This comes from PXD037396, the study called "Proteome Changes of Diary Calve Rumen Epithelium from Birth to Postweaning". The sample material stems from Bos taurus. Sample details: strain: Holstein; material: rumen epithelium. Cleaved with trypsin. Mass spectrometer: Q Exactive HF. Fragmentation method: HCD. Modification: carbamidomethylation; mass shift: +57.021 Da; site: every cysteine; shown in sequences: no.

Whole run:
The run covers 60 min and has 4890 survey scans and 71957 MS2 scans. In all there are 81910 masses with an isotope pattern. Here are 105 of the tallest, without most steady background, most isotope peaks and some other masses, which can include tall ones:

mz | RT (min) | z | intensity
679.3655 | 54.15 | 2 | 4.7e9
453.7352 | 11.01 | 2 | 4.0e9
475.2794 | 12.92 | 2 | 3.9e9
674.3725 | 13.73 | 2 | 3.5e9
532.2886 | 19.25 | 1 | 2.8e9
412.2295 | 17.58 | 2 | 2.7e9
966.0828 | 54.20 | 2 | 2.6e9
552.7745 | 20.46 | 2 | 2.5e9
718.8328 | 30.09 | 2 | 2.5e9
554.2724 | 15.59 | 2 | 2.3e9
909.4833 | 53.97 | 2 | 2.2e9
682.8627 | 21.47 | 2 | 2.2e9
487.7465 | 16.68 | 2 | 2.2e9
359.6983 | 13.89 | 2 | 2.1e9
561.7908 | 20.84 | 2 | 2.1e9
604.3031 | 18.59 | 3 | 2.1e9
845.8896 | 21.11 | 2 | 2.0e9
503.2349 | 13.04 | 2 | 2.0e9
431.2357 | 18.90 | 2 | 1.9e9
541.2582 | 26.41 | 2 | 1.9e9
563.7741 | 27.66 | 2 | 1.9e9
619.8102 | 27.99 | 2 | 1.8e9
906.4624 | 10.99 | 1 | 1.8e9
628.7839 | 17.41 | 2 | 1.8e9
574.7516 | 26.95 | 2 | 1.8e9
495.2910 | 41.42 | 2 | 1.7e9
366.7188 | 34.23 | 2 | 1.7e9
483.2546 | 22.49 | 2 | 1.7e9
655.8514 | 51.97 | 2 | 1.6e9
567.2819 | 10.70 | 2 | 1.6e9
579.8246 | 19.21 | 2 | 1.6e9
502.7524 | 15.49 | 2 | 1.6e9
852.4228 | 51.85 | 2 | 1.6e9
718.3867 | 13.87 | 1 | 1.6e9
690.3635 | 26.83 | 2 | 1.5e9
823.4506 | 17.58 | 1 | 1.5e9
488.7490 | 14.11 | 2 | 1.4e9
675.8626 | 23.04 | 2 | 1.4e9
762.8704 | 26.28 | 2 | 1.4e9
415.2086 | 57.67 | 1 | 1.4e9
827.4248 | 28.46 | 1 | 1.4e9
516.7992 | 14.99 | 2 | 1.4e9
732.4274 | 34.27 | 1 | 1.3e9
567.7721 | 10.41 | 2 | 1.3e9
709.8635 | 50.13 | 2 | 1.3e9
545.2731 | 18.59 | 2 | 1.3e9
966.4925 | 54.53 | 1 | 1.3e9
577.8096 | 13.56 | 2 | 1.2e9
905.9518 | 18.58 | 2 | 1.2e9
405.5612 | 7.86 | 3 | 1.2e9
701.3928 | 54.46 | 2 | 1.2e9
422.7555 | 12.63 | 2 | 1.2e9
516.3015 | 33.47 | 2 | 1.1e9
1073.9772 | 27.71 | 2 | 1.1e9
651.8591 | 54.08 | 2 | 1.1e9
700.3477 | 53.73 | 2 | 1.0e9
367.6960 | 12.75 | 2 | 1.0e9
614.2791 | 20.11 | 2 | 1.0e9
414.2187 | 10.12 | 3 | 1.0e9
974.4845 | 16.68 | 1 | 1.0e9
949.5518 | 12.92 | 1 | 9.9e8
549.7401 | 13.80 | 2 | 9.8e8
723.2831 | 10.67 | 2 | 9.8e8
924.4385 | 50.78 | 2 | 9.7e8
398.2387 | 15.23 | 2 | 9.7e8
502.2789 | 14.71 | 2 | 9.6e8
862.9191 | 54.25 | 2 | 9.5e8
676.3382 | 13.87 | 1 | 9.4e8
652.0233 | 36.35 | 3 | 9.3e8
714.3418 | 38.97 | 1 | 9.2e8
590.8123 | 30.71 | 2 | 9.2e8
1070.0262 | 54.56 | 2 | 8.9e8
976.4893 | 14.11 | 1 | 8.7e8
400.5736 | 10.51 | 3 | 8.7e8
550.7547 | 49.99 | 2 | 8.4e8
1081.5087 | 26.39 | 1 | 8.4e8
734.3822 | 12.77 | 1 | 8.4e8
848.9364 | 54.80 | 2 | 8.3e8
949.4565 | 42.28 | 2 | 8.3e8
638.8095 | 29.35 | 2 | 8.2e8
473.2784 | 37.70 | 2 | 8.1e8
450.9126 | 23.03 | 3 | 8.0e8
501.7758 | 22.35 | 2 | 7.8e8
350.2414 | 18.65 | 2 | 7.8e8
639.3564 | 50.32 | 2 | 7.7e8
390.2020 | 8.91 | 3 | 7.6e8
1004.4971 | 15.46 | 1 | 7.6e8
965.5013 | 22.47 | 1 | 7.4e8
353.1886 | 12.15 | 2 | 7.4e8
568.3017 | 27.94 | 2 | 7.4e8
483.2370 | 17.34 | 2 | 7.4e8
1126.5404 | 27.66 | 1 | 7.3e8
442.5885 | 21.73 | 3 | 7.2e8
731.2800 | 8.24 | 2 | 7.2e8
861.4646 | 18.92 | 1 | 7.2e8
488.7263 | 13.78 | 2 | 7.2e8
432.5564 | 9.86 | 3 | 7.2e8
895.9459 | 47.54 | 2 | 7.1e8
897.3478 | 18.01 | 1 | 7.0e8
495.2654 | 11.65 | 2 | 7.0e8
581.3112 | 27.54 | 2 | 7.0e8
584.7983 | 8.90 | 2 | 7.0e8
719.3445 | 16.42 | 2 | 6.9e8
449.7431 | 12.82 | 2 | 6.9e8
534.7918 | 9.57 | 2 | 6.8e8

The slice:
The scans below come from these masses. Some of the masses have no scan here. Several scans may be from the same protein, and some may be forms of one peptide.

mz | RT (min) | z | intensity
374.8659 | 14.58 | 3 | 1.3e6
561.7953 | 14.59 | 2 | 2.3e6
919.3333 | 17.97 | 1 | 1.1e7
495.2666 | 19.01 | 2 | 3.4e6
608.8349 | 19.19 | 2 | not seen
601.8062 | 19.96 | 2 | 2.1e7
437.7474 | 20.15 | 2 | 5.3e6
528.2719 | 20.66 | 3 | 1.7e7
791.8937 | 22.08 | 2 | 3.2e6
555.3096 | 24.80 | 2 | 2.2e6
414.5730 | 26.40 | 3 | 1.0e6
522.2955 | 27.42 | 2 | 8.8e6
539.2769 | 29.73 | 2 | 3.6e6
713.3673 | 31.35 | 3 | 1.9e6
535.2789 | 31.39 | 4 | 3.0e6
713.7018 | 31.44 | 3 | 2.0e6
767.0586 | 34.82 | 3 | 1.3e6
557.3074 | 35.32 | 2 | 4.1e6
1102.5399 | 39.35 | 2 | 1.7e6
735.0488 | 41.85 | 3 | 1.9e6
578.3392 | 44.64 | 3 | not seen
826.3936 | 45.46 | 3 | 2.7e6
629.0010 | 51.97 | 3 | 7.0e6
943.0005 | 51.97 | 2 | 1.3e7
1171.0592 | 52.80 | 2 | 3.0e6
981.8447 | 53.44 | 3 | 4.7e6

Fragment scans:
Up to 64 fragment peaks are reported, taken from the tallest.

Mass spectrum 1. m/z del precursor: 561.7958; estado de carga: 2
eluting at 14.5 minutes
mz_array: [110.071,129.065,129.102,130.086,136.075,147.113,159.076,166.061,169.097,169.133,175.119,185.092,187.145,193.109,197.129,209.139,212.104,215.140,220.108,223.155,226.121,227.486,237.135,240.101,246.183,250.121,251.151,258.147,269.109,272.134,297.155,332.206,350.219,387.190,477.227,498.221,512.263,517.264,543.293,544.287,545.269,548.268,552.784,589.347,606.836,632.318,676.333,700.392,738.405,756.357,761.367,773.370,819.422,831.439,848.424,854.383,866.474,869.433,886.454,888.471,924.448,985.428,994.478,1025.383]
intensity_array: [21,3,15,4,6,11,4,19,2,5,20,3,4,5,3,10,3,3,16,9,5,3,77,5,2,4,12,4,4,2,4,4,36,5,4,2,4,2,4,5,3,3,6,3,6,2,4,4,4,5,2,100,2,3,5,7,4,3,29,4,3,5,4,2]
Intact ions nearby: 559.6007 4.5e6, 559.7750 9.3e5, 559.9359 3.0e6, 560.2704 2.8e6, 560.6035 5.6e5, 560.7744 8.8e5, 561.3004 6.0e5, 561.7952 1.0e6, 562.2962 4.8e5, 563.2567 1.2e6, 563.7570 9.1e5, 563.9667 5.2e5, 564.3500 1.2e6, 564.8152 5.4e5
Fragment ions: y1 (175.119), y4 (477.227), y5 (548.268), y7 (773.370), y7^2 (387.190), y8 (886.454), y9^2 (512.263), b2 (237.135), b3 (350.219), y7-NH3 (756.357), y8-NH3 (869.433), b3-H2O (332.206), a2 (209.139), precursor-H2O^2 (552.784), internal HL-CO (223.155), internal PQ (226.121), internal HL (251.151), internal PQA (297.155), Imm-H (110.071)
Best candidate: VHLPQAAACR
Posterior probability: 99%
Other contenders: n/a
Source protein: Epiplakin 1 (EPPK1, A0A3Q1LMV9)

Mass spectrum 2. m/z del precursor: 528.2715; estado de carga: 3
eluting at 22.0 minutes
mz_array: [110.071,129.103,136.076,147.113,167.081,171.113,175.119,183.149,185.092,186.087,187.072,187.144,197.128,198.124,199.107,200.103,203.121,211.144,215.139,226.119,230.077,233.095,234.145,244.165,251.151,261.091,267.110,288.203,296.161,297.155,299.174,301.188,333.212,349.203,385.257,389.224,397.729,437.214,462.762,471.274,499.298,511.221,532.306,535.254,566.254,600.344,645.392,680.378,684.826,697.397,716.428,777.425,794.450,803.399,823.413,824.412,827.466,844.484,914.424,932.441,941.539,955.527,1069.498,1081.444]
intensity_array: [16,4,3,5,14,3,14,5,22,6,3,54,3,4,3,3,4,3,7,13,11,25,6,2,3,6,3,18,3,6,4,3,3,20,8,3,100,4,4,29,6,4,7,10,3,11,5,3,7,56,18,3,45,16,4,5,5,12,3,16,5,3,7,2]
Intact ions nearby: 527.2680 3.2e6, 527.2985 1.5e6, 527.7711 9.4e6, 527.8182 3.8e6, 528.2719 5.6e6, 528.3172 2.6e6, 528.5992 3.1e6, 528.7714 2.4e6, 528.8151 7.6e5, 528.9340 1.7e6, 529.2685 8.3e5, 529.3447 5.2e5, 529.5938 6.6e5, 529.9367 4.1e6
Fragment ions: y1 (175.119), y2 (288.203), y8 (803.399), y9 (932.441), y10 (1069.498), y10^2 (535.254), y13^2 (684.826), b2 (215.139), y9-H2O (914.424), b2-H2O (197.128), a2 (187.144), internal DALH (437.214), Imm-H (110.071)
Best candidate: TLDALHEGTGGQDLR
Posterior probability: 90%
Other contenders: n/a
Source protein: Epiplakin 1 (EPPK1, A0A3Q1LMV9)
Further peaks fit a co-eluting peptide: EMPPTNPIR (2+), giving b2 (261.091), y3 (385.257), y4 (499.298), y5 (600.344), y6 (697.397), y7 (794.450)

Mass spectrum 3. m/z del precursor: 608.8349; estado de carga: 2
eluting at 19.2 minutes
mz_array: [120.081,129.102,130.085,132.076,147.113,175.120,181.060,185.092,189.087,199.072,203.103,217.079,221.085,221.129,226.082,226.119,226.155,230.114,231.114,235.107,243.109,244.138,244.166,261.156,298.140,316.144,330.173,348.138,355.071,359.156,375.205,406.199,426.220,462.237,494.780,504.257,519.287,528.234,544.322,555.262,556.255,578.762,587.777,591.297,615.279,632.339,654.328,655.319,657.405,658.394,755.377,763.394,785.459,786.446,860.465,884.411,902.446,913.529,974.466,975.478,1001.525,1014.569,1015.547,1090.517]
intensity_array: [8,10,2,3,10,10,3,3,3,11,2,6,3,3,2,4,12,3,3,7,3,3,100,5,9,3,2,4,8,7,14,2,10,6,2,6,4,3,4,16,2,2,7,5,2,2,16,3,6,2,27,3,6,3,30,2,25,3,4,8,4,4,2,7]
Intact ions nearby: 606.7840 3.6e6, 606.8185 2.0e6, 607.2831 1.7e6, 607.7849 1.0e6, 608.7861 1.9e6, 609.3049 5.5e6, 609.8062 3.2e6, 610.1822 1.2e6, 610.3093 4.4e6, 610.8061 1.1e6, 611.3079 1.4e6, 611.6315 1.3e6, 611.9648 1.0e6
Fragment ions: y1 (175.120), y5 (544.322), y6 (657.405), y7 (785.459), y8 (913.529), y9 (1014.569), b2 (203.103), b2-H2O (185.092)
Best candidate: TTTQQLQAAVR
Posterior probability: 90%
Other contenders: n/a
Source protein: Epiplakin 1 (EPPK1, A0A3Q1LMV9)

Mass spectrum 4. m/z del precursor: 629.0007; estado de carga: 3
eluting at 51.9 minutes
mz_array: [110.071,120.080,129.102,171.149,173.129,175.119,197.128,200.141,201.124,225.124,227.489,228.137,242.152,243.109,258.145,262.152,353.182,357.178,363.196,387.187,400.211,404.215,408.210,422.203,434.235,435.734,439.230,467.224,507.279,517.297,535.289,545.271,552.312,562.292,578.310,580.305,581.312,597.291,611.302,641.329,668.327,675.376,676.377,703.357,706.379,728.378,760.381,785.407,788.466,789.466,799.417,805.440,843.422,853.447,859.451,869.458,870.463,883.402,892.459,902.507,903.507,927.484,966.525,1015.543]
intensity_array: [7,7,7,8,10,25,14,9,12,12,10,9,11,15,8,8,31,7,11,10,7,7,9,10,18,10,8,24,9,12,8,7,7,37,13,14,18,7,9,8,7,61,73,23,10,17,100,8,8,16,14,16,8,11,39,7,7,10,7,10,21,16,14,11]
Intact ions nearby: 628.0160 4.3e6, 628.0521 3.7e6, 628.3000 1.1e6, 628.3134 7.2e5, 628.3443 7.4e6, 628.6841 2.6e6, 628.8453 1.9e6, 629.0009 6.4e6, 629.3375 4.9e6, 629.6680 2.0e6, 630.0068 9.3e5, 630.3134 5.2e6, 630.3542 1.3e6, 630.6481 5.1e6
Fragment ions: y3 (404.215), y4 (517.297), y6 (703.357), y7 (760.381), y8 (859.451), y10 (1015.543), b2 (201.124), b7 (728.378), b8 (799.417), b9 (870.463), b10 (927.484), y1-H2O (129.102), y2-H2O (258.145), y3-NH3 (387.187), y11-NH3^2 (535.289), b6-H2O (611.302), a2 (173.129), internal AVA (242.152), internal GGEL (357.178)
Best candidate: LSVEEAVAAGVVGGELQEK
Posterior probability: 99%
Other contenders: n/a
Source protein: Epiplakin 1 (EPPK1, A0A3Q1LMV9)

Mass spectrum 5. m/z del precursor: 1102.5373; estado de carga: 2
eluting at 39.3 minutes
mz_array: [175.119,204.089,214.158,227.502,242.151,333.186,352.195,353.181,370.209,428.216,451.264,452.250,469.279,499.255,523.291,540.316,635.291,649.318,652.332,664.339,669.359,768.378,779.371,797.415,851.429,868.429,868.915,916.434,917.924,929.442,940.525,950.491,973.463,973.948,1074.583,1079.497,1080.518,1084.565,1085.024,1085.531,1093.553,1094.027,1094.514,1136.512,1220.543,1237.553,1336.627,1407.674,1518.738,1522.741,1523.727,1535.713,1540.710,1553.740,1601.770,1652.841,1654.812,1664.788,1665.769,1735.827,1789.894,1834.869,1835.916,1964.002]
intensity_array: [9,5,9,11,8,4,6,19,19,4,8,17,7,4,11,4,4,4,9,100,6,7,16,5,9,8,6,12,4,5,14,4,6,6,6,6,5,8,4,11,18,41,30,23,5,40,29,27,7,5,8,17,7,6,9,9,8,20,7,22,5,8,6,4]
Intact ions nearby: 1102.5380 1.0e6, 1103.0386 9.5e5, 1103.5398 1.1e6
Fragment ions: y1 (175.119), y3 (333.186), y6 (664.339), y7 (779.371), y8 (916.434), y9 (1079.497), y10 (1136.512), y11 (1237.553), y12 (1336.627), y13 (1407.674), y14 (1535.713), y14^2 (768.378), y15 (1664.788), y16 (1735.827), y17 (1834.869), y17^2 (917.924), b2 (242.151), b3 (370.209), b4 (469.279), b5 (540.316), b6 (669.359), b7 (797.415), b14 (1540.710), y11-NH3 (1220.543), y18-NH3^2 (973.463), b3-H2O (352.195), b3-NH3 (353.181), b4-H2O (451.264), b4-NH3 (452.250), b5-NH3 (523.291), b6-NH3 (652.332), b8-NH3 (851.429), b9-NH3 (950.491), b14-H2O (1522.741), b14-NH3 (1523.727), a2 (214.158), precursor-H2O^2 (1093.553), precursor-NH3^2 (1094.027), internal QVAE (428.216)
Best candidate: QLQVAEQAVTGYHDPFSGTR
Posterior probability: 99%
Other contenders: n/a
Source protein: Epiplakin 1 (EPPK1, A0A3Q1LMV9)

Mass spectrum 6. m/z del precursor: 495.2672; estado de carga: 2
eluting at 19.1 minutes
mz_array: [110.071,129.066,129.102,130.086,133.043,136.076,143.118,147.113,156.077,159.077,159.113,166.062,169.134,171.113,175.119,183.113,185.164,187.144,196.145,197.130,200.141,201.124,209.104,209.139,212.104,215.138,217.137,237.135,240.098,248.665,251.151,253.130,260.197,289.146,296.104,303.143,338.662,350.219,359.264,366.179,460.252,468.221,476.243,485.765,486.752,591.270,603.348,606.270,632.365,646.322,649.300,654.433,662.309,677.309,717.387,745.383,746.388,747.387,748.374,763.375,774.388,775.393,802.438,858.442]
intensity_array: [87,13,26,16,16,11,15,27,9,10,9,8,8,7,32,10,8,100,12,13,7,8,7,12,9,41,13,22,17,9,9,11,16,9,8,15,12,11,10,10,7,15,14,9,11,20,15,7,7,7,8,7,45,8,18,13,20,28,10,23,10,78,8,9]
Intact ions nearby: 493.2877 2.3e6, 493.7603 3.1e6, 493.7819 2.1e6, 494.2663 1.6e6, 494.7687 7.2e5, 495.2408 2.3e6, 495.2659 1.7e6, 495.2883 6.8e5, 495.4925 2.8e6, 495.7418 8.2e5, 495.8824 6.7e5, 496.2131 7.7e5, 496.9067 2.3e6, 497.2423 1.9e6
Fragment ions: y1 (175.119), y4 (476.243), y5 (591.270), y6 (662.309), y7 (775.393), b2 (215.138), b2-H2O (197.130), a2 (187.144), precursor-NH3^2 (486.752)
Best candidate: TLLADEATR
Posterior probability: 99%
Other contenders: n/a
Source protein: Epiplakin 1 (EPPK1, A0A3Q1LMV9)

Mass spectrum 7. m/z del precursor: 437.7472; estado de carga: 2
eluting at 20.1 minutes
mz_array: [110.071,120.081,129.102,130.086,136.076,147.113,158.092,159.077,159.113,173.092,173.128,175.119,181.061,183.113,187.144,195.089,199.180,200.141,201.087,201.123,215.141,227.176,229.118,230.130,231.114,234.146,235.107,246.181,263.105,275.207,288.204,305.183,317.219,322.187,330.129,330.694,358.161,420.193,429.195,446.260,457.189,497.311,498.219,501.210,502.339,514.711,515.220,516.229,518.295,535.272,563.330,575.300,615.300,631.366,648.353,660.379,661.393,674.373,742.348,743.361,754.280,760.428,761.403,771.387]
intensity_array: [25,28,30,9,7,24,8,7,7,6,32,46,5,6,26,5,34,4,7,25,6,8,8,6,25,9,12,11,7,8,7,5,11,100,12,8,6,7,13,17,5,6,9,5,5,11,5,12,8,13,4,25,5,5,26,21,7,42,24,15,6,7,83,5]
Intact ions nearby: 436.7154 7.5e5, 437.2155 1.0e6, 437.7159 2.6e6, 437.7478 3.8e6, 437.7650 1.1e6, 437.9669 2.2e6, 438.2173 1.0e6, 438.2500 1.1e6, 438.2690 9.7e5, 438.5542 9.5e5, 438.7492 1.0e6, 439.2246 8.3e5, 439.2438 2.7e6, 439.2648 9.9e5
Fragment ions: y1 (147.113), y2 (246.181), y3 (317.219), y4 (446.260), y5 (575.300), y6 (674.373), y7 (761.403), b2 (201.123), y1-H2O (129.102), y1-NH3 (130.086), b2-H2O (183.113), a2 (173.128), internal EEA (330.129), internal VEE (358.161), internal VEEA (429.195)
Best candidate: LSVEEAVK
Posterior probability: 99%
Other contenders: n/a
Source protein: Epiplakin 1 (EPPK1, A0A3Q1LMV9)

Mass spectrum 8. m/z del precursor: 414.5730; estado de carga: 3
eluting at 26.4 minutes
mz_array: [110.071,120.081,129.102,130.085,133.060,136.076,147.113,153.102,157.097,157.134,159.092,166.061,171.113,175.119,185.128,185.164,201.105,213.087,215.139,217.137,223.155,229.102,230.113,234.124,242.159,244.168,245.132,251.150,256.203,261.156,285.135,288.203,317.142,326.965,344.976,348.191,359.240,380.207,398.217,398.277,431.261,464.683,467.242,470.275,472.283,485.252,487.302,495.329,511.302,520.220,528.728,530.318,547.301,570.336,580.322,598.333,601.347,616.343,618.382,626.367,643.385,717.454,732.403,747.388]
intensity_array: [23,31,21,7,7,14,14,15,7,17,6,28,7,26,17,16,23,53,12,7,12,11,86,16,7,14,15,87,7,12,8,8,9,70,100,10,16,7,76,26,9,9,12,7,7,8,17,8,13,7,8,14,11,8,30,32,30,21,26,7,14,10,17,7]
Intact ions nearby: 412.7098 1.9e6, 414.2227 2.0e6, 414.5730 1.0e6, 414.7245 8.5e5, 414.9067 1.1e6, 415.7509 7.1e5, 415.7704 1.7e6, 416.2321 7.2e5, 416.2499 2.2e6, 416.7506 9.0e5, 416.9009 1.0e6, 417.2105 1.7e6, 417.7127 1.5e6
Fragment ions: y1 (175.119), y2 (288.203), y3 (359.240), y4 (487.302), y5 (616.343), y6 (747.388), b4 (398.277), b5 (495.329), b6 (626.367), y4-NH3 (470.275), y5-H2O (598.333)
Best candidate: KGLVPMEQAIR
Posterior probability: 90%
Other contenders: n/a
Source protein: Epiplakin 1 (EPPK1, A0A3Q1LMV9)

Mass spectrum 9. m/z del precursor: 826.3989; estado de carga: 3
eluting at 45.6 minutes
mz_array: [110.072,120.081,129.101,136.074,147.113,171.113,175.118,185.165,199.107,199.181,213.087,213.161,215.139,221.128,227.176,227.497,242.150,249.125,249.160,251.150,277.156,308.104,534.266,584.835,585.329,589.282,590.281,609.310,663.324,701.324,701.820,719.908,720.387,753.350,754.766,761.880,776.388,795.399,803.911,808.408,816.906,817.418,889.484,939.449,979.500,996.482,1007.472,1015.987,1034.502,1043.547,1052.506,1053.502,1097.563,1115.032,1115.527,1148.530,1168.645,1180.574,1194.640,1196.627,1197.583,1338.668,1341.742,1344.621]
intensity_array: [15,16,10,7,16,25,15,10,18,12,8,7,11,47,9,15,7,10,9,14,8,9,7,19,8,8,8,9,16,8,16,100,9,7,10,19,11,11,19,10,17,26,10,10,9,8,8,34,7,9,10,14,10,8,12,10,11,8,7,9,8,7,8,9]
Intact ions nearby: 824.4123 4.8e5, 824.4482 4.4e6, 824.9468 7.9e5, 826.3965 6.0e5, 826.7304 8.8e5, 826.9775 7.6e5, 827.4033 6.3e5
Fragment ions: y1 (147.113), y4 (534.266), y5 (663.324), y6 (776.388), y7 (889.484), y11 (1338.668), y14^2 (817.418), y18^2 (1015.987), y20^2 (1115.032), b2 (249.125), y1-H2O (129.101), y14-H2O^2 (808.408), y18-NH3^2 (1007.472), a2 (221.128), Imm-H (110.072), Imm-F (120.081), Imm-Y (136.074), y20^2 isotope (1115.527)
Best candidate: TFPTPDGQGHTSYAQLLEQCVK
Posterior probability: 90%
Other contenders: n/a
Source protein: Epiplakin 1 (EPPK1, A0A3Q1LMV9)

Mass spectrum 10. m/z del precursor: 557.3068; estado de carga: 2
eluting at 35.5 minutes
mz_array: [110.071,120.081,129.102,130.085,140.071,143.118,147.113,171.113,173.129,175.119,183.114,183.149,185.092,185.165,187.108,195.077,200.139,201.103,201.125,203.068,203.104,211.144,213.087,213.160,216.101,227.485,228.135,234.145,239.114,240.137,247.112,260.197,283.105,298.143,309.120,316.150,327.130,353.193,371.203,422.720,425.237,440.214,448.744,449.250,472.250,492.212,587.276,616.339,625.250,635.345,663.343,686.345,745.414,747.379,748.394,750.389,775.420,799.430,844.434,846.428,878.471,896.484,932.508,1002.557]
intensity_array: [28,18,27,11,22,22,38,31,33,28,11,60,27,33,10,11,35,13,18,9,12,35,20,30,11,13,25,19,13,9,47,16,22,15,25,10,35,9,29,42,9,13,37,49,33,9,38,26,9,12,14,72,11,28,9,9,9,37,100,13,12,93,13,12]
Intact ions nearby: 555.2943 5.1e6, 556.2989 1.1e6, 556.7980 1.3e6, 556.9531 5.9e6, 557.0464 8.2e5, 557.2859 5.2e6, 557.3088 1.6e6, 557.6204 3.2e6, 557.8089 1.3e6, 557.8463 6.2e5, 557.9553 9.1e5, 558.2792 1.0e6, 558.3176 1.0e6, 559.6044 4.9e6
Compared with scan 8, this peptide measures about 128.10 Da lighter. The peaks in common include scan 8's y1, y5 and y6.
Fragment ions: y1 (175.119), y5 (616.339), y6 (747.379), y7 (844.434), y7^2 (422.720), y8^2 (472.250), b2 (171.113), a2 (143.118)
Best candidate: GLVPMEQAIR
Posterior probability: 99%
Other contenders: n/a
Source protein: Epiplakin 1 (EPPK1, A0A3Q1LMV9)

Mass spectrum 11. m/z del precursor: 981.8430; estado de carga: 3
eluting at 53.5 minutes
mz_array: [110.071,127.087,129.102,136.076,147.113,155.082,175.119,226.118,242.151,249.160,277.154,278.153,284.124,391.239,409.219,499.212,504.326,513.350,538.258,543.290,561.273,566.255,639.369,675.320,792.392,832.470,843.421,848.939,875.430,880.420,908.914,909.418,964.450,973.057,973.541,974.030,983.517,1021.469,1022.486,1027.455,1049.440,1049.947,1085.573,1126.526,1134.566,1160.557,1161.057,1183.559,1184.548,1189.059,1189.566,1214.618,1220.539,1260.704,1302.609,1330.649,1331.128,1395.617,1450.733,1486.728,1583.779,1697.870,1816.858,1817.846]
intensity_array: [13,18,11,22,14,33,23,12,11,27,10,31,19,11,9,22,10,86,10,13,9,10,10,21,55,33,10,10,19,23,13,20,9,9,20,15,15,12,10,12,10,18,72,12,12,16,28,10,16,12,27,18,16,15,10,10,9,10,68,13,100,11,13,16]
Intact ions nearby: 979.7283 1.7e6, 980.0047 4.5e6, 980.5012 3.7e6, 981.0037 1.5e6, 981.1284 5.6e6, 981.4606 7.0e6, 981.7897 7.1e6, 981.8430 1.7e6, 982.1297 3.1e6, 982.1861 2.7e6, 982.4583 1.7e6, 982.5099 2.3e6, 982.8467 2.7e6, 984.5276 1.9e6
Fragment ions: y1 (175.119), y3 (409.219), y4 (538.258), y5 (675.320), y7 (875.430), y9 (1085.573), y9^2 (543.290), y10 (1214.618), y13 (1486.728), y14 (1583.779), y14^2 (792.392), y15^2 (848.939), b2 (277.154), b9 (964.450), b10 (1021.469), b11 (1134.566), a2 (249.160), internal IAG (242.151), internal PGSQE (499.212), Imm-H (110.071), Imm-Y (136.076)
Best candidate: YLQGTGCIAGLLLPGSQEPLSIHEAYR
Posterior probability: 99%
Other contenders: n/a
Source protein: Epiplakin 1 (EPPK1, A0A3Q1LMV9)

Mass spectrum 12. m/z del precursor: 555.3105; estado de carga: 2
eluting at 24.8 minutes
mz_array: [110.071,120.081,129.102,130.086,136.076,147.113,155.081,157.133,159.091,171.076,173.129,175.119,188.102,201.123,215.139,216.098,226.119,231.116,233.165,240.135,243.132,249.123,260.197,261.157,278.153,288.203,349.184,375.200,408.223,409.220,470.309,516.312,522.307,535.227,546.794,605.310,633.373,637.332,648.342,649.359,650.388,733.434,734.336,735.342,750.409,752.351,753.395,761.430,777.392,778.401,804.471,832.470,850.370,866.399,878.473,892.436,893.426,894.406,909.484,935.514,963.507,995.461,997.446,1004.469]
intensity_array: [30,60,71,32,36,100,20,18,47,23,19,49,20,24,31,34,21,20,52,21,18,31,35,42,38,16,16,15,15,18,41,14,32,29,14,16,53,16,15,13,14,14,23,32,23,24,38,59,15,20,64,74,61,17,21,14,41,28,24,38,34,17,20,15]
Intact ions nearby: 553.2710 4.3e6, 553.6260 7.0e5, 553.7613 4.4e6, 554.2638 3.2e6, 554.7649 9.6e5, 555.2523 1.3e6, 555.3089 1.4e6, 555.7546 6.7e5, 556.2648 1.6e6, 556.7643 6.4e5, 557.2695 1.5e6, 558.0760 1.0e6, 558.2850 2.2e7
Fragment ions: y1 (147.113), y2 (278.153), y6 (753.395), b4 (470.309), b5 (633.373), b6 (761.430), b7 (832.470), b8 (963.507), y1-H2O (129.102), y1-NH3 (130.086), b7-NH3^2 (408.223), a6 (733.434), a7 (804.471), a8 (935.514), precursor-NH3^2 (546.794), Imm-Y (136.076)
Best candidate: RLSLYQAMK
Posterior probability: 99%
Other contenders: n/a
Source protein: Epiplakin 1 (EPPK1, A0A3Q1LMV9)
Further peaks fit a co-eluting peptide: LFDSICNNK (2+), giving y2 (261.157), y3 (375.200), y4 (535.227), y6 (735.342), b7 (850.370), y8 (997.446)

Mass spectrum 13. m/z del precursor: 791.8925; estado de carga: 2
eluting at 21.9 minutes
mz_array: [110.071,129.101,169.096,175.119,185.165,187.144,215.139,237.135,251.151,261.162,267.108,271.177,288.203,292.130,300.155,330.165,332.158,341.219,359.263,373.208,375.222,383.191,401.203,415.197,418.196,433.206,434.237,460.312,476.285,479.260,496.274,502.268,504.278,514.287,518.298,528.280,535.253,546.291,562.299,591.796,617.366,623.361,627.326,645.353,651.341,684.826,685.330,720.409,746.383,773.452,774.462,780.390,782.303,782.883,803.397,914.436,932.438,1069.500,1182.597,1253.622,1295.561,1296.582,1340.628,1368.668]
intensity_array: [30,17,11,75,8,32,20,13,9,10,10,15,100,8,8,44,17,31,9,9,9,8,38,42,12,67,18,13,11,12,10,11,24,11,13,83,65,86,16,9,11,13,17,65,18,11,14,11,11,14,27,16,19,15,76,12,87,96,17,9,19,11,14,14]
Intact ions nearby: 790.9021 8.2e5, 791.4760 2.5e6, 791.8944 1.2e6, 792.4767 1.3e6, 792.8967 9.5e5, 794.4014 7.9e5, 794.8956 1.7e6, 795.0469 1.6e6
The same neutral mass as scan 2, in a different charge state and at about the same time. The peaks in common include scan 2's b2, y1, y2, y8, y9, y10, y10^2 and y13^2.
Fragment ions: y1 (175.119), y2 (288.203), y7 (746.383), y8 (803.397), y9 (932.438), y10 (1069.500), y10^2 (535.253), y11 (1182.597), y11^2 (591.796), y12 (1253.622), y13 (1368.668), y13^2 (684.826), b2 (215.139), b3 (330.165), b4 (401.203), b5 (514.287), b6 (651.341), b7 (780.390), y2-NH3 (271.177), y9-H2O (914.436), b4-H2O (383.191), b5-H2O (496.274), a2 (187.144), a4 (373.208), precursor-H2O^2 (782.883), internal LH (251.151), internal HE (267.108), internal LDA (300.155), Imm-H (110.071), y13^2 isotope (685.330)
Best candidate: TLDALHEGTGGQDLR
Posterior probability: 99%
Other contenders: n/a
Source protein: Epiplakin 1 (EPPK1, A0A3Q1LMV9)

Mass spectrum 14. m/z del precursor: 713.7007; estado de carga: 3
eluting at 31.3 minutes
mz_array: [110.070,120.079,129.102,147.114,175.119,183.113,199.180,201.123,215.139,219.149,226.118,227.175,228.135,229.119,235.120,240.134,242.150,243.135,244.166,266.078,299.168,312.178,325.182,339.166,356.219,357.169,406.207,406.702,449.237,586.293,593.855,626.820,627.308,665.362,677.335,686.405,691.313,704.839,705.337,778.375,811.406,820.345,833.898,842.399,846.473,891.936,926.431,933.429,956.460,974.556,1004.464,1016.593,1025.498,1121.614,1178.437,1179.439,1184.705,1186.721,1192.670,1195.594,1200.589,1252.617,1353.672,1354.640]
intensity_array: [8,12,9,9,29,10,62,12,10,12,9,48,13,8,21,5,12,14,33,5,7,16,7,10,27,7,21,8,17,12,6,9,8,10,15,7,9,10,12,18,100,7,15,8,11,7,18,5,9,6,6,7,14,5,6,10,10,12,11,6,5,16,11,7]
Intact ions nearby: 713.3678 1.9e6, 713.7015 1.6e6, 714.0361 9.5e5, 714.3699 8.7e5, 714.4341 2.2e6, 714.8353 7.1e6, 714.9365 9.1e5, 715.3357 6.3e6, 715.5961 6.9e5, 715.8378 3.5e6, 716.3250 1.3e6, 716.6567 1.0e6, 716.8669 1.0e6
Fragment ions: y1 (175.119), y2 (312.178), y3 (449.237), y4 (586.293), y6 (811.406), y6^2 (406.207), y7 (926.431), y8 (1025.498), y10 (1195.594), y11 (1252.617), y11^2 (626.820), y12 (1353.672), y12^2 (677.335), y14^2 (778.375), y15^2 (842.399), y16^2 (891.936), y17^2 (956.460), b2 (227.175), b3 (356.219), y15-NH3^2 (833.898), a2 (199.180), internal EV-CO (201.123), internal LE-CO (215.139), internal PQ (226.118), internal VQ (228.135), internal EV (229.119), internal LE (243.135), Imm-H (110.070)
Best candidate: LLEVQMATGGIVDPQHHHR picked at isotope +1
Posterior probability: 99%
Other contenders: n/a
Source protein: Epiplakin 1 (EPPK1, A0A3Q1LMV9)

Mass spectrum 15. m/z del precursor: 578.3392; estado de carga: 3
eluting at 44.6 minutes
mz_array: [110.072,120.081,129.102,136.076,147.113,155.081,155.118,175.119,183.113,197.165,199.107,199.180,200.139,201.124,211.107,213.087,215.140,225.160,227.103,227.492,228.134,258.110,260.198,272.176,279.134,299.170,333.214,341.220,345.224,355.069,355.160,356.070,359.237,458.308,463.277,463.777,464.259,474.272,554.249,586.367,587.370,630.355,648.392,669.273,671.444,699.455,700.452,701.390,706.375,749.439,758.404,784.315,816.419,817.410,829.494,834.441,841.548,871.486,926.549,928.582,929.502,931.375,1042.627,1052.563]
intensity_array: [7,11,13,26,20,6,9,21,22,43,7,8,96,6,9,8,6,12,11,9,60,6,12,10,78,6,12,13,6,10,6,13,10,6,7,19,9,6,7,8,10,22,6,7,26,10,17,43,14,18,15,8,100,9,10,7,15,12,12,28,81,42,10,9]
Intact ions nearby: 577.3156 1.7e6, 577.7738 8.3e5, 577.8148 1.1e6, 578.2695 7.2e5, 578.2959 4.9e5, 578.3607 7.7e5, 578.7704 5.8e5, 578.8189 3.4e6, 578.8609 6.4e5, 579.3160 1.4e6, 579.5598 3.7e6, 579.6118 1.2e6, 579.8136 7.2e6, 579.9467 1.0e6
Fragment ions: y1 (147.113), y6 (648.392), y7 (749.439), b7 (758.404), b8 (871.486), y1-H2O (129.102), y5-H2O^2 (272.176), b2-H2O^2 (120.081)
Best candidate: KQITASELLTSSIITK
Posterior probability: 90%
Other contenders: n/a
Source protein: Epiplakin 1 (EPPK1, A0A3Q1LMV9)
Further peaks fit a co-eluting peptide: LNSGLGQLILK (2+), giving b2 (228.134), y2 (260.198), y6 (671.444), y8 (841.548), y9 (928.582), y10 (1042.627)

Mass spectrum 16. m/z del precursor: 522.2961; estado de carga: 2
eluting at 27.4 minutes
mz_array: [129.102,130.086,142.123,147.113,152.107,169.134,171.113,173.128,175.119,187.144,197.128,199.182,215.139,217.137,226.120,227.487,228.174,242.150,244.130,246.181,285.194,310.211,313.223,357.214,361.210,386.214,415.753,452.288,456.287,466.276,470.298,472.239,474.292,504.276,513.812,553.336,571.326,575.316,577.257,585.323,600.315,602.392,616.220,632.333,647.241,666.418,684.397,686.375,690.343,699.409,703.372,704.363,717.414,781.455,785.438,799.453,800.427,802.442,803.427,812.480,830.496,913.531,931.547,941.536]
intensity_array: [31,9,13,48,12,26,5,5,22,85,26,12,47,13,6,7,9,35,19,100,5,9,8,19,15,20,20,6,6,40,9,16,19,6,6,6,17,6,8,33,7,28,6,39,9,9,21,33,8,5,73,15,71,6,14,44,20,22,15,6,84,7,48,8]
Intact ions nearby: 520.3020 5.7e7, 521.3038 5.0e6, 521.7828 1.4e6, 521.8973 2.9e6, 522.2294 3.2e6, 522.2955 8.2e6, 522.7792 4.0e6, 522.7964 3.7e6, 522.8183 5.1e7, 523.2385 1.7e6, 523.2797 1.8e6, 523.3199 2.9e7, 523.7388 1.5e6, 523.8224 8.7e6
Fragment ions: y1 (175.119), y4 (504.276), y5 (575.316), y6 (632.333), y7 (703.372), y8 (802.442), b3 (242.150)
Best candidate: AGLVAGALSER
Posterior probability: 90%
Other contenders: n/a
Source protein: Epiplakin 1 (EPPK1, A0A3Q1LMV9)

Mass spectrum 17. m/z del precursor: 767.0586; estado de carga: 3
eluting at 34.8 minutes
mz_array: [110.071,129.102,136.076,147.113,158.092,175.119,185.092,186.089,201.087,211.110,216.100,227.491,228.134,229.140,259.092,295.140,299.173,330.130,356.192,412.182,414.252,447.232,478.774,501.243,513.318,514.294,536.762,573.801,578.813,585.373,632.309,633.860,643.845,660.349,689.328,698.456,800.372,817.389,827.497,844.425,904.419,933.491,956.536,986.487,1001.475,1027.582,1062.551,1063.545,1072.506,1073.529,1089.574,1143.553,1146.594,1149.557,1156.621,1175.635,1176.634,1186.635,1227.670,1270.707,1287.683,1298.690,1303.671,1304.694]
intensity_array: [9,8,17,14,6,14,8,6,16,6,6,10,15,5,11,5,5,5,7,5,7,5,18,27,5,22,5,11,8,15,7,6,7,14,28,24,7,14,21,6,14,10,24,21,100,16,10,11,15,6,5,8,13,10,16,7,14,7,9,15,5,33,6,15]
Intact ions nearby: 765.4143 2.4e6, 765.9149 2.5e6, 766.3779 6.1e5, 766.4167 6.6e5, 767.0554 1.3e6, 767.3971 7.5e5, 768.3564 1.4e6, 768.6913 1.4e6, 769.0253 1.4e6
Fragment ions: y1 (175.119), y4 (447.232), y7 (632.309), y8 (689.328), y9 (817.389), y10 (904.419), y11 (1001.475), y11^2 (501.243), y12 (1072.506), y12^2 (536.762), y13 (1143.553), b5 (585.373), b6 (698.456), b7 (827.497), b7^2 (414.252), b8 (956.536), b8^2 (478.774), b9 (1027.582), b9^2 (514.294), b10 (1156.621), b10^2 (578.813), b11 (1227.670), b12 (1298.690), y1-NH3 (158.092), y9-NH3 (800.372), b4-NH3^2 (228.134), a12 (1270.707), internal PS (185.092), internal QG (186.089), internal EA (201.087), internal SQ (216.100), internal EE (259.092), internal EEA (330.130)
Best candidate: RLTTIIEEAEAAPSQGGGASGQR
Posterior probability: 99%
Other contenders: n/a
Source protein: Epiplakin 1 (EPPK1, A0A3Q1LMV9)

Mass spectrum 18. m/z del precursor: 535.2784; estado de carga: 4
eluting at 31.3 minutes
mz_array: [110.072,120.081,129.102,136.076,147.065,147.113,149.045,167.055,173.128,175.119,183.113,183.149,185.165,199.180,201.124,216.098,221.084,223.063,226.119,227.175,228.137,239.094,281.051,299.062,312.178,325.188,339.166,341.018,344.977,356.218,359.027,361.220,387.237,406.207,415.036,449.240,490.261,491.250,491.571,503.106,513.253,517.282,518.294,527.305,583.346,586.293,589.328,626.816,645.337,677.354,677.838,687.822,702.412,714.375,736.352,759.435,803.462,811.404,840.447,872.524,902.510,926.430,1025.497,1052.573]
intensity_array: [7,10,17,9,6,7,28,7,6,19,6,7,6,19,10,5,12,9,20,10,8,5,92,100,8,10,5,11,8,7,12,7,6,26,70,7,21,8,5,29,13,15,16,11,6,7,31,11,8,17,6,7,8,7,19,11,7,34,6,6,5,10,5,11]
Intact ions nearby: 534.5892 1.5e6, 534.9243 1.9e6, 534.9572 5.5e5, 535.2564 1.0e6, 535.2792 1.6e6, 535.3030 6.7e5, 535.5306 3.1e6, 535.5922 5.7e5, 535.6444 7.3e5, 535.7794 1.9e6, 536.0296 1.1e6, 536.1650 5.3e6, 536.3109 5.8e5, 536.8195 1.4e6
Fragment ions: y1 (175.119), y2 (312.178), y3 (449.240), y4 (586.293), y6 (811.404), y6^2 (406.207), y7 (926.430), y8 (1025.497), y8^2 (513.253), y11^2 (626.816), y12^2 (677.354), b2 (227.175), b3 (356.218), b5 (583.346), b6 (714.375), a2 (199.180), internal TGG (216.098), Imm-H (110.072)
Best candidate: LLEVQMATGGIVDPQHHHR
Posterior probability: 99%
Other contenders: n/a
Source protein: Epiplakin 1 (EPPK1, A0A3Q1LMV9)

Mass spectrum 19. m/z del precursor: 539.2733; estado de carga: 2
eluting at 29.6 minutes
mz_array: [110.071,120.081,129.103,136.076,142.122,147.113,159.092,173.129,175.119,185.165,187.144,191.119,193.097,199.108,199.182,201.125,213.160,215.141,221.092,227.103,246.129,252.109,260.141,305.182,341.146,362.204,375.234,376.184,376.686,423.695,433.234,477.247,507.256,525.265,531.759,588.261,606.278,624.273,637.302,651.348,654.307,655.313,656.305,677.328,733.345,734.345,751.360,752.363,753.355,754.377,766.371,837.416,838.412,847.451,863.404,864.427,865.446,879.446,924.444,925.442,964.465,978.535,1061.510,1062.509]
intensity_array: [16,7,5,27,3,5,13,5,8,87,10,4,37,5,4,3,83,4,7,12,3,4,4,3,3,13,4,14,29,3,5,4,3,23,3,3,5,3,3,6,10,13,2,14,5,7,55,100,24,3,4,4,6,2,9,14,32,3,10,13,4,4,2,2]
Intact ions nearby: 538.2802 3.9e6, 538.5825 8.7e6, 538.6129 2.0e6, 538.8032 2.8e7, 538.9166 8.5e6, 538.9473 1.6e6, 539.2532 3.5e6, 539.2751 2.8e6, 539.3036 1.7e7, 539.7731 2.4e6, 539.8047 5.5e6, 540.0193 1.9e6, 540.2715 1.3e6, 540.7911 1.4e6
Fragment ions: y1 (147.113), y4 (477.247), y6 (677.328), y7 (863.404), y8 (964.465), b2 (215.141), y1-H2O (129.103), y7-NH3^2 (423.695), a2 (187.144), Imm-W (159.092)
Best candidate: LTWAECAVK
Posterior probability: 90%
Other contenders: n/a
Source protein: Epiplakin 1 (EPPK1, A0A3Q1LMV9)
Further peaks fit a co-eluting peptide: GYAFNHSADFETVR (3+), giving y1 (175.119), b2 (221.092), y3 (375.234), y5 (651.348), y6 (766.371), y7 (837.416), y8 (924.444)

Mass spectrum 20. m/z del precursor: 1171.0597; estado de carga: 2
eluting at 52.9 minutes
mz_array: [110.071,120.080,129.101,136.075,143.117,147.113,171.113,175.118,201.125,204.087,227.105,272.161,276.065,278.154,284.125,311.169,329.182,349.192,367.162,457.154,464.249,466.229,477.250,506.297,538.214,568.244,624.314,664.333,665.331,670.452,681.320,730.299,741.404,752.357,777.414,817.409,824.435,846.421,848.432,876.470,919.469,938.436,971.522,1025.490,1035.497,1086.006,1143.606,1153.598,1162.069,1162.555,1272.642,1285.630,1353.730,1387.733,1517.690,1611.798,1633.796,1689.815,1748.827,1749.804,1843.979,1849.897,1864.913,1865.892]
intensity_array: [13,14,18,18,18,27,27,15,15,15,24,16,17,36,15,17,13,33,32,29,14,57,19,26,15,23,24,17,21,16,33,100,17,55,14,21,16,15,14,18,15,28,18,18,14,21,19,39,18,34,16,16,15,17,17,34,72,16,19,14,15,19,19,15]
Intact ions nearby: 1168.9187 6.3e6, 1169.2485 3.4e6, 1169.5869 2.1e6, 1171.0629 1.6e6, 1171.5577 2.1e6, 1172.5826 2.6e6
Fragment ions: y1 (147.113), y2 (278.154), y3 (349.192), y4 (477.250), y5 (624.314), y7 (824.435), y14 (1611.798), y15 (1748.827), y16 (1849.897), y18^2 (1035.497), y19^2 (1086.006), b2 (171.113), b3 (272.161), b4 (329.182), b7 (730.299), b14 (1517.690), y1-H2O (129.101), b4-H2O (311.169), a2 (143.117), precursor-H2O^2 (1162.069), precursor-NH3^2 (1162.555), Imm-F (120.080), Imm-Y (136.075)
Best candidate: AVTGYTDPYTGQQISLFQAMK with a sodium ion in place of a proton (+21.982 Da); the site is not settled
Posterior probability: 90%
Other contenders: n/a
Source protein: Epiplakin 1 (EPPK1, A0A3Q1LMV9)

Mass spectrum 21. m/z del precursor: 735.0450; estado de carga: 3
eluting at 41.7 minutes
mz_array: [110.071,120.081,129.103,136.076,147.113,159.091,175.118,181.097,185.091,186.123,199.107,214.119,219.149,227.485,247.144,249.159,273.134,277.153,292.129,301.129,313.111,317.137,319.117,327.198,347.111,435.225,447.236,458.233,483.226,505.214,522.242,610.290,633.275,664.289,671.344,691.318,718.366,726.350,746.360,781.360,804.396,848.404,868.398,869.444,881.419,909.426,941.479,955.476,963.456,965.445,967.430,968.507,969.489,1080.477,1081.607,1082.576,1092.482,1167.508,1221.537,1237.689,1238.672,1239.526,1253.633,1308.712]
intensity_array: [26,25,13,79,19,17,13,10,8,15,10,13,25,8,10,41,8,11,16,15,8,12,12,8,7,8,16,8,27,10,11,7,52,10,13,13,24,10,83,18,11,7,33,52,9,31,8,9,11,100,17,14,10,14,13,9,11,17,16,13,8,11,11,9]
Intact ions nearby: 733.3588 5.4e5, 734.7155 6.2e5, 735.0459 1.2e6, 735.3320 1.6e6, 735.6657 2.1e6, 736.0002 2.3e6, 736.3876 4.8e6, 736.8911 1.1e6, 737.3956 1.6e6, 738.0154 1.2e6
Fragment ions: y1 (175.118), y4 (458.233), y8 (869.444), y8^2 (435.225), y9 (968.507), y10 (1081.607), y12 (1237.689), y13 (1308.712), b2 (277.153), b9 (965.445), a2 (249.159), Imm-Y (136.076)
Best candidate: YLEGTGCIAGVLVPAKDEPGR picked at isotope +1
Posterior probability: 90%
Other contenders: n/a
Source protein: Epiplakin 1 (EPPK1, A0A3Q1LMV9)

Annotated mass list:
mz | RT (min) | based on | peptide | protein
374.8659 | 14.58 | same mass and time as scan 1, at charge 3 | VHLPQAAACR | EPPK1
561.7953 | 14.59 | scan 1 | VHLPQAAACR | EPPK1
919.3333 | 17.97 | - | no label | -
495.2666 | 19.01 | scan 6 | TLLADEATR | EPPK1
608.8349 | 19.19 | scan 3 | TTTQQLQAAVR | EPPK1
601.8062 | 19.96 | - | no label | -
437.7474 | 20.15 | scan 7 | LSVEEAVK | EPPK1
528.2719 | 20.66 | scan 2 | TLDALHEGTGGQDLR | EPPK1
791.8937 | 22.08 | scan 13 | TLDALHEGTGGQDLR | EPPK1
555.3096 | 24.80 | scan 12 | RLSLYQAMK | EPPK1
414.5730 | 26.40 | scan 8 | KGLVPMEQAIR | EPPK1
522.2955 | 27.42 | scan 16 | AGLVAGALSER | EPPK1
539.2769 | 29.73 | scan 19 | LTWAECAVK | EPPK1
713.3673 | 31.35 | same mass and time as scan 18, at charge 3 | LLEVQMATGGIVDPQHHHR | EPPK1
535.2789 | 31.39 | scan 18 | LLEVQMATGGIVDPQHHHR | EPPK1
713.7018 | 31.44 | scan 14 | LLEVQMATGGIVDPQHHHR picked at isotope +1 | EPPK1
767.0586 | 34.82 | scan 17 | RLTTIIEEAEAAPSQGGGASGQR | EPPK1
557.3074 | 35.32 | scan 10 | GLVPMEQAIR | EPPK1
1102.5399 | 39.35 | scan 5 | QLQVAEQAVTGYHDPFSGTR | EPPK1
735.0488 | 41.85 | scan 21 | YLEGTGCIAGVLVPAKDEPGR picked at isotope +1 | EPPK1
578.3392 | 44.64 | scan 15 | KQITASELLTSSIITK | EPPK1
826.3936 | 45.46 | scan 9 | TFPTPDGQGHTSYAQLLEQCVK | EPPK1
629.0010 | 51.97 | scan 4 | LSVEEAVAAGVVGGELQEK | EPPK1
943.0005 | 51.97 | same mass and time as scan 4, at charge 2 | LSVEEAVAAGVVGGELQEK | EPPK1
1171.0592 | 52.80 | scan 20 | AVTGYTDPYTGQQISLFQAMK and a sodium ion in place of a proton (+21.982 Da), position not fixed by the fragments | EPPK1
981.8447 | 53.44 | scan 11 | YLQGTGCIAGLLLPGSQEPLSIHEAYR | EPPK1

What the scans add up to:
- Scans 1, 2, 3, 4, 5, 6, 7, 8, 9, 10, 11, 12, 13, 14, 15, 16, 17, 18, 19, 20 and 21: 19 peptides of Epiplakin 1 (EPPK1, A0A3Q1LMV9). These scans cover residues 354-373, 605-631, 687-707, 803-811, 943-951, 1001-1009, 1028-1038, 1082-1103, 1169-1179, 1297-1315, 1371-1380, 1868-1882, 2004-2022, 2177-2192, 2217-2237, 2279-2297 and 2563-2585 of its 3449 residues.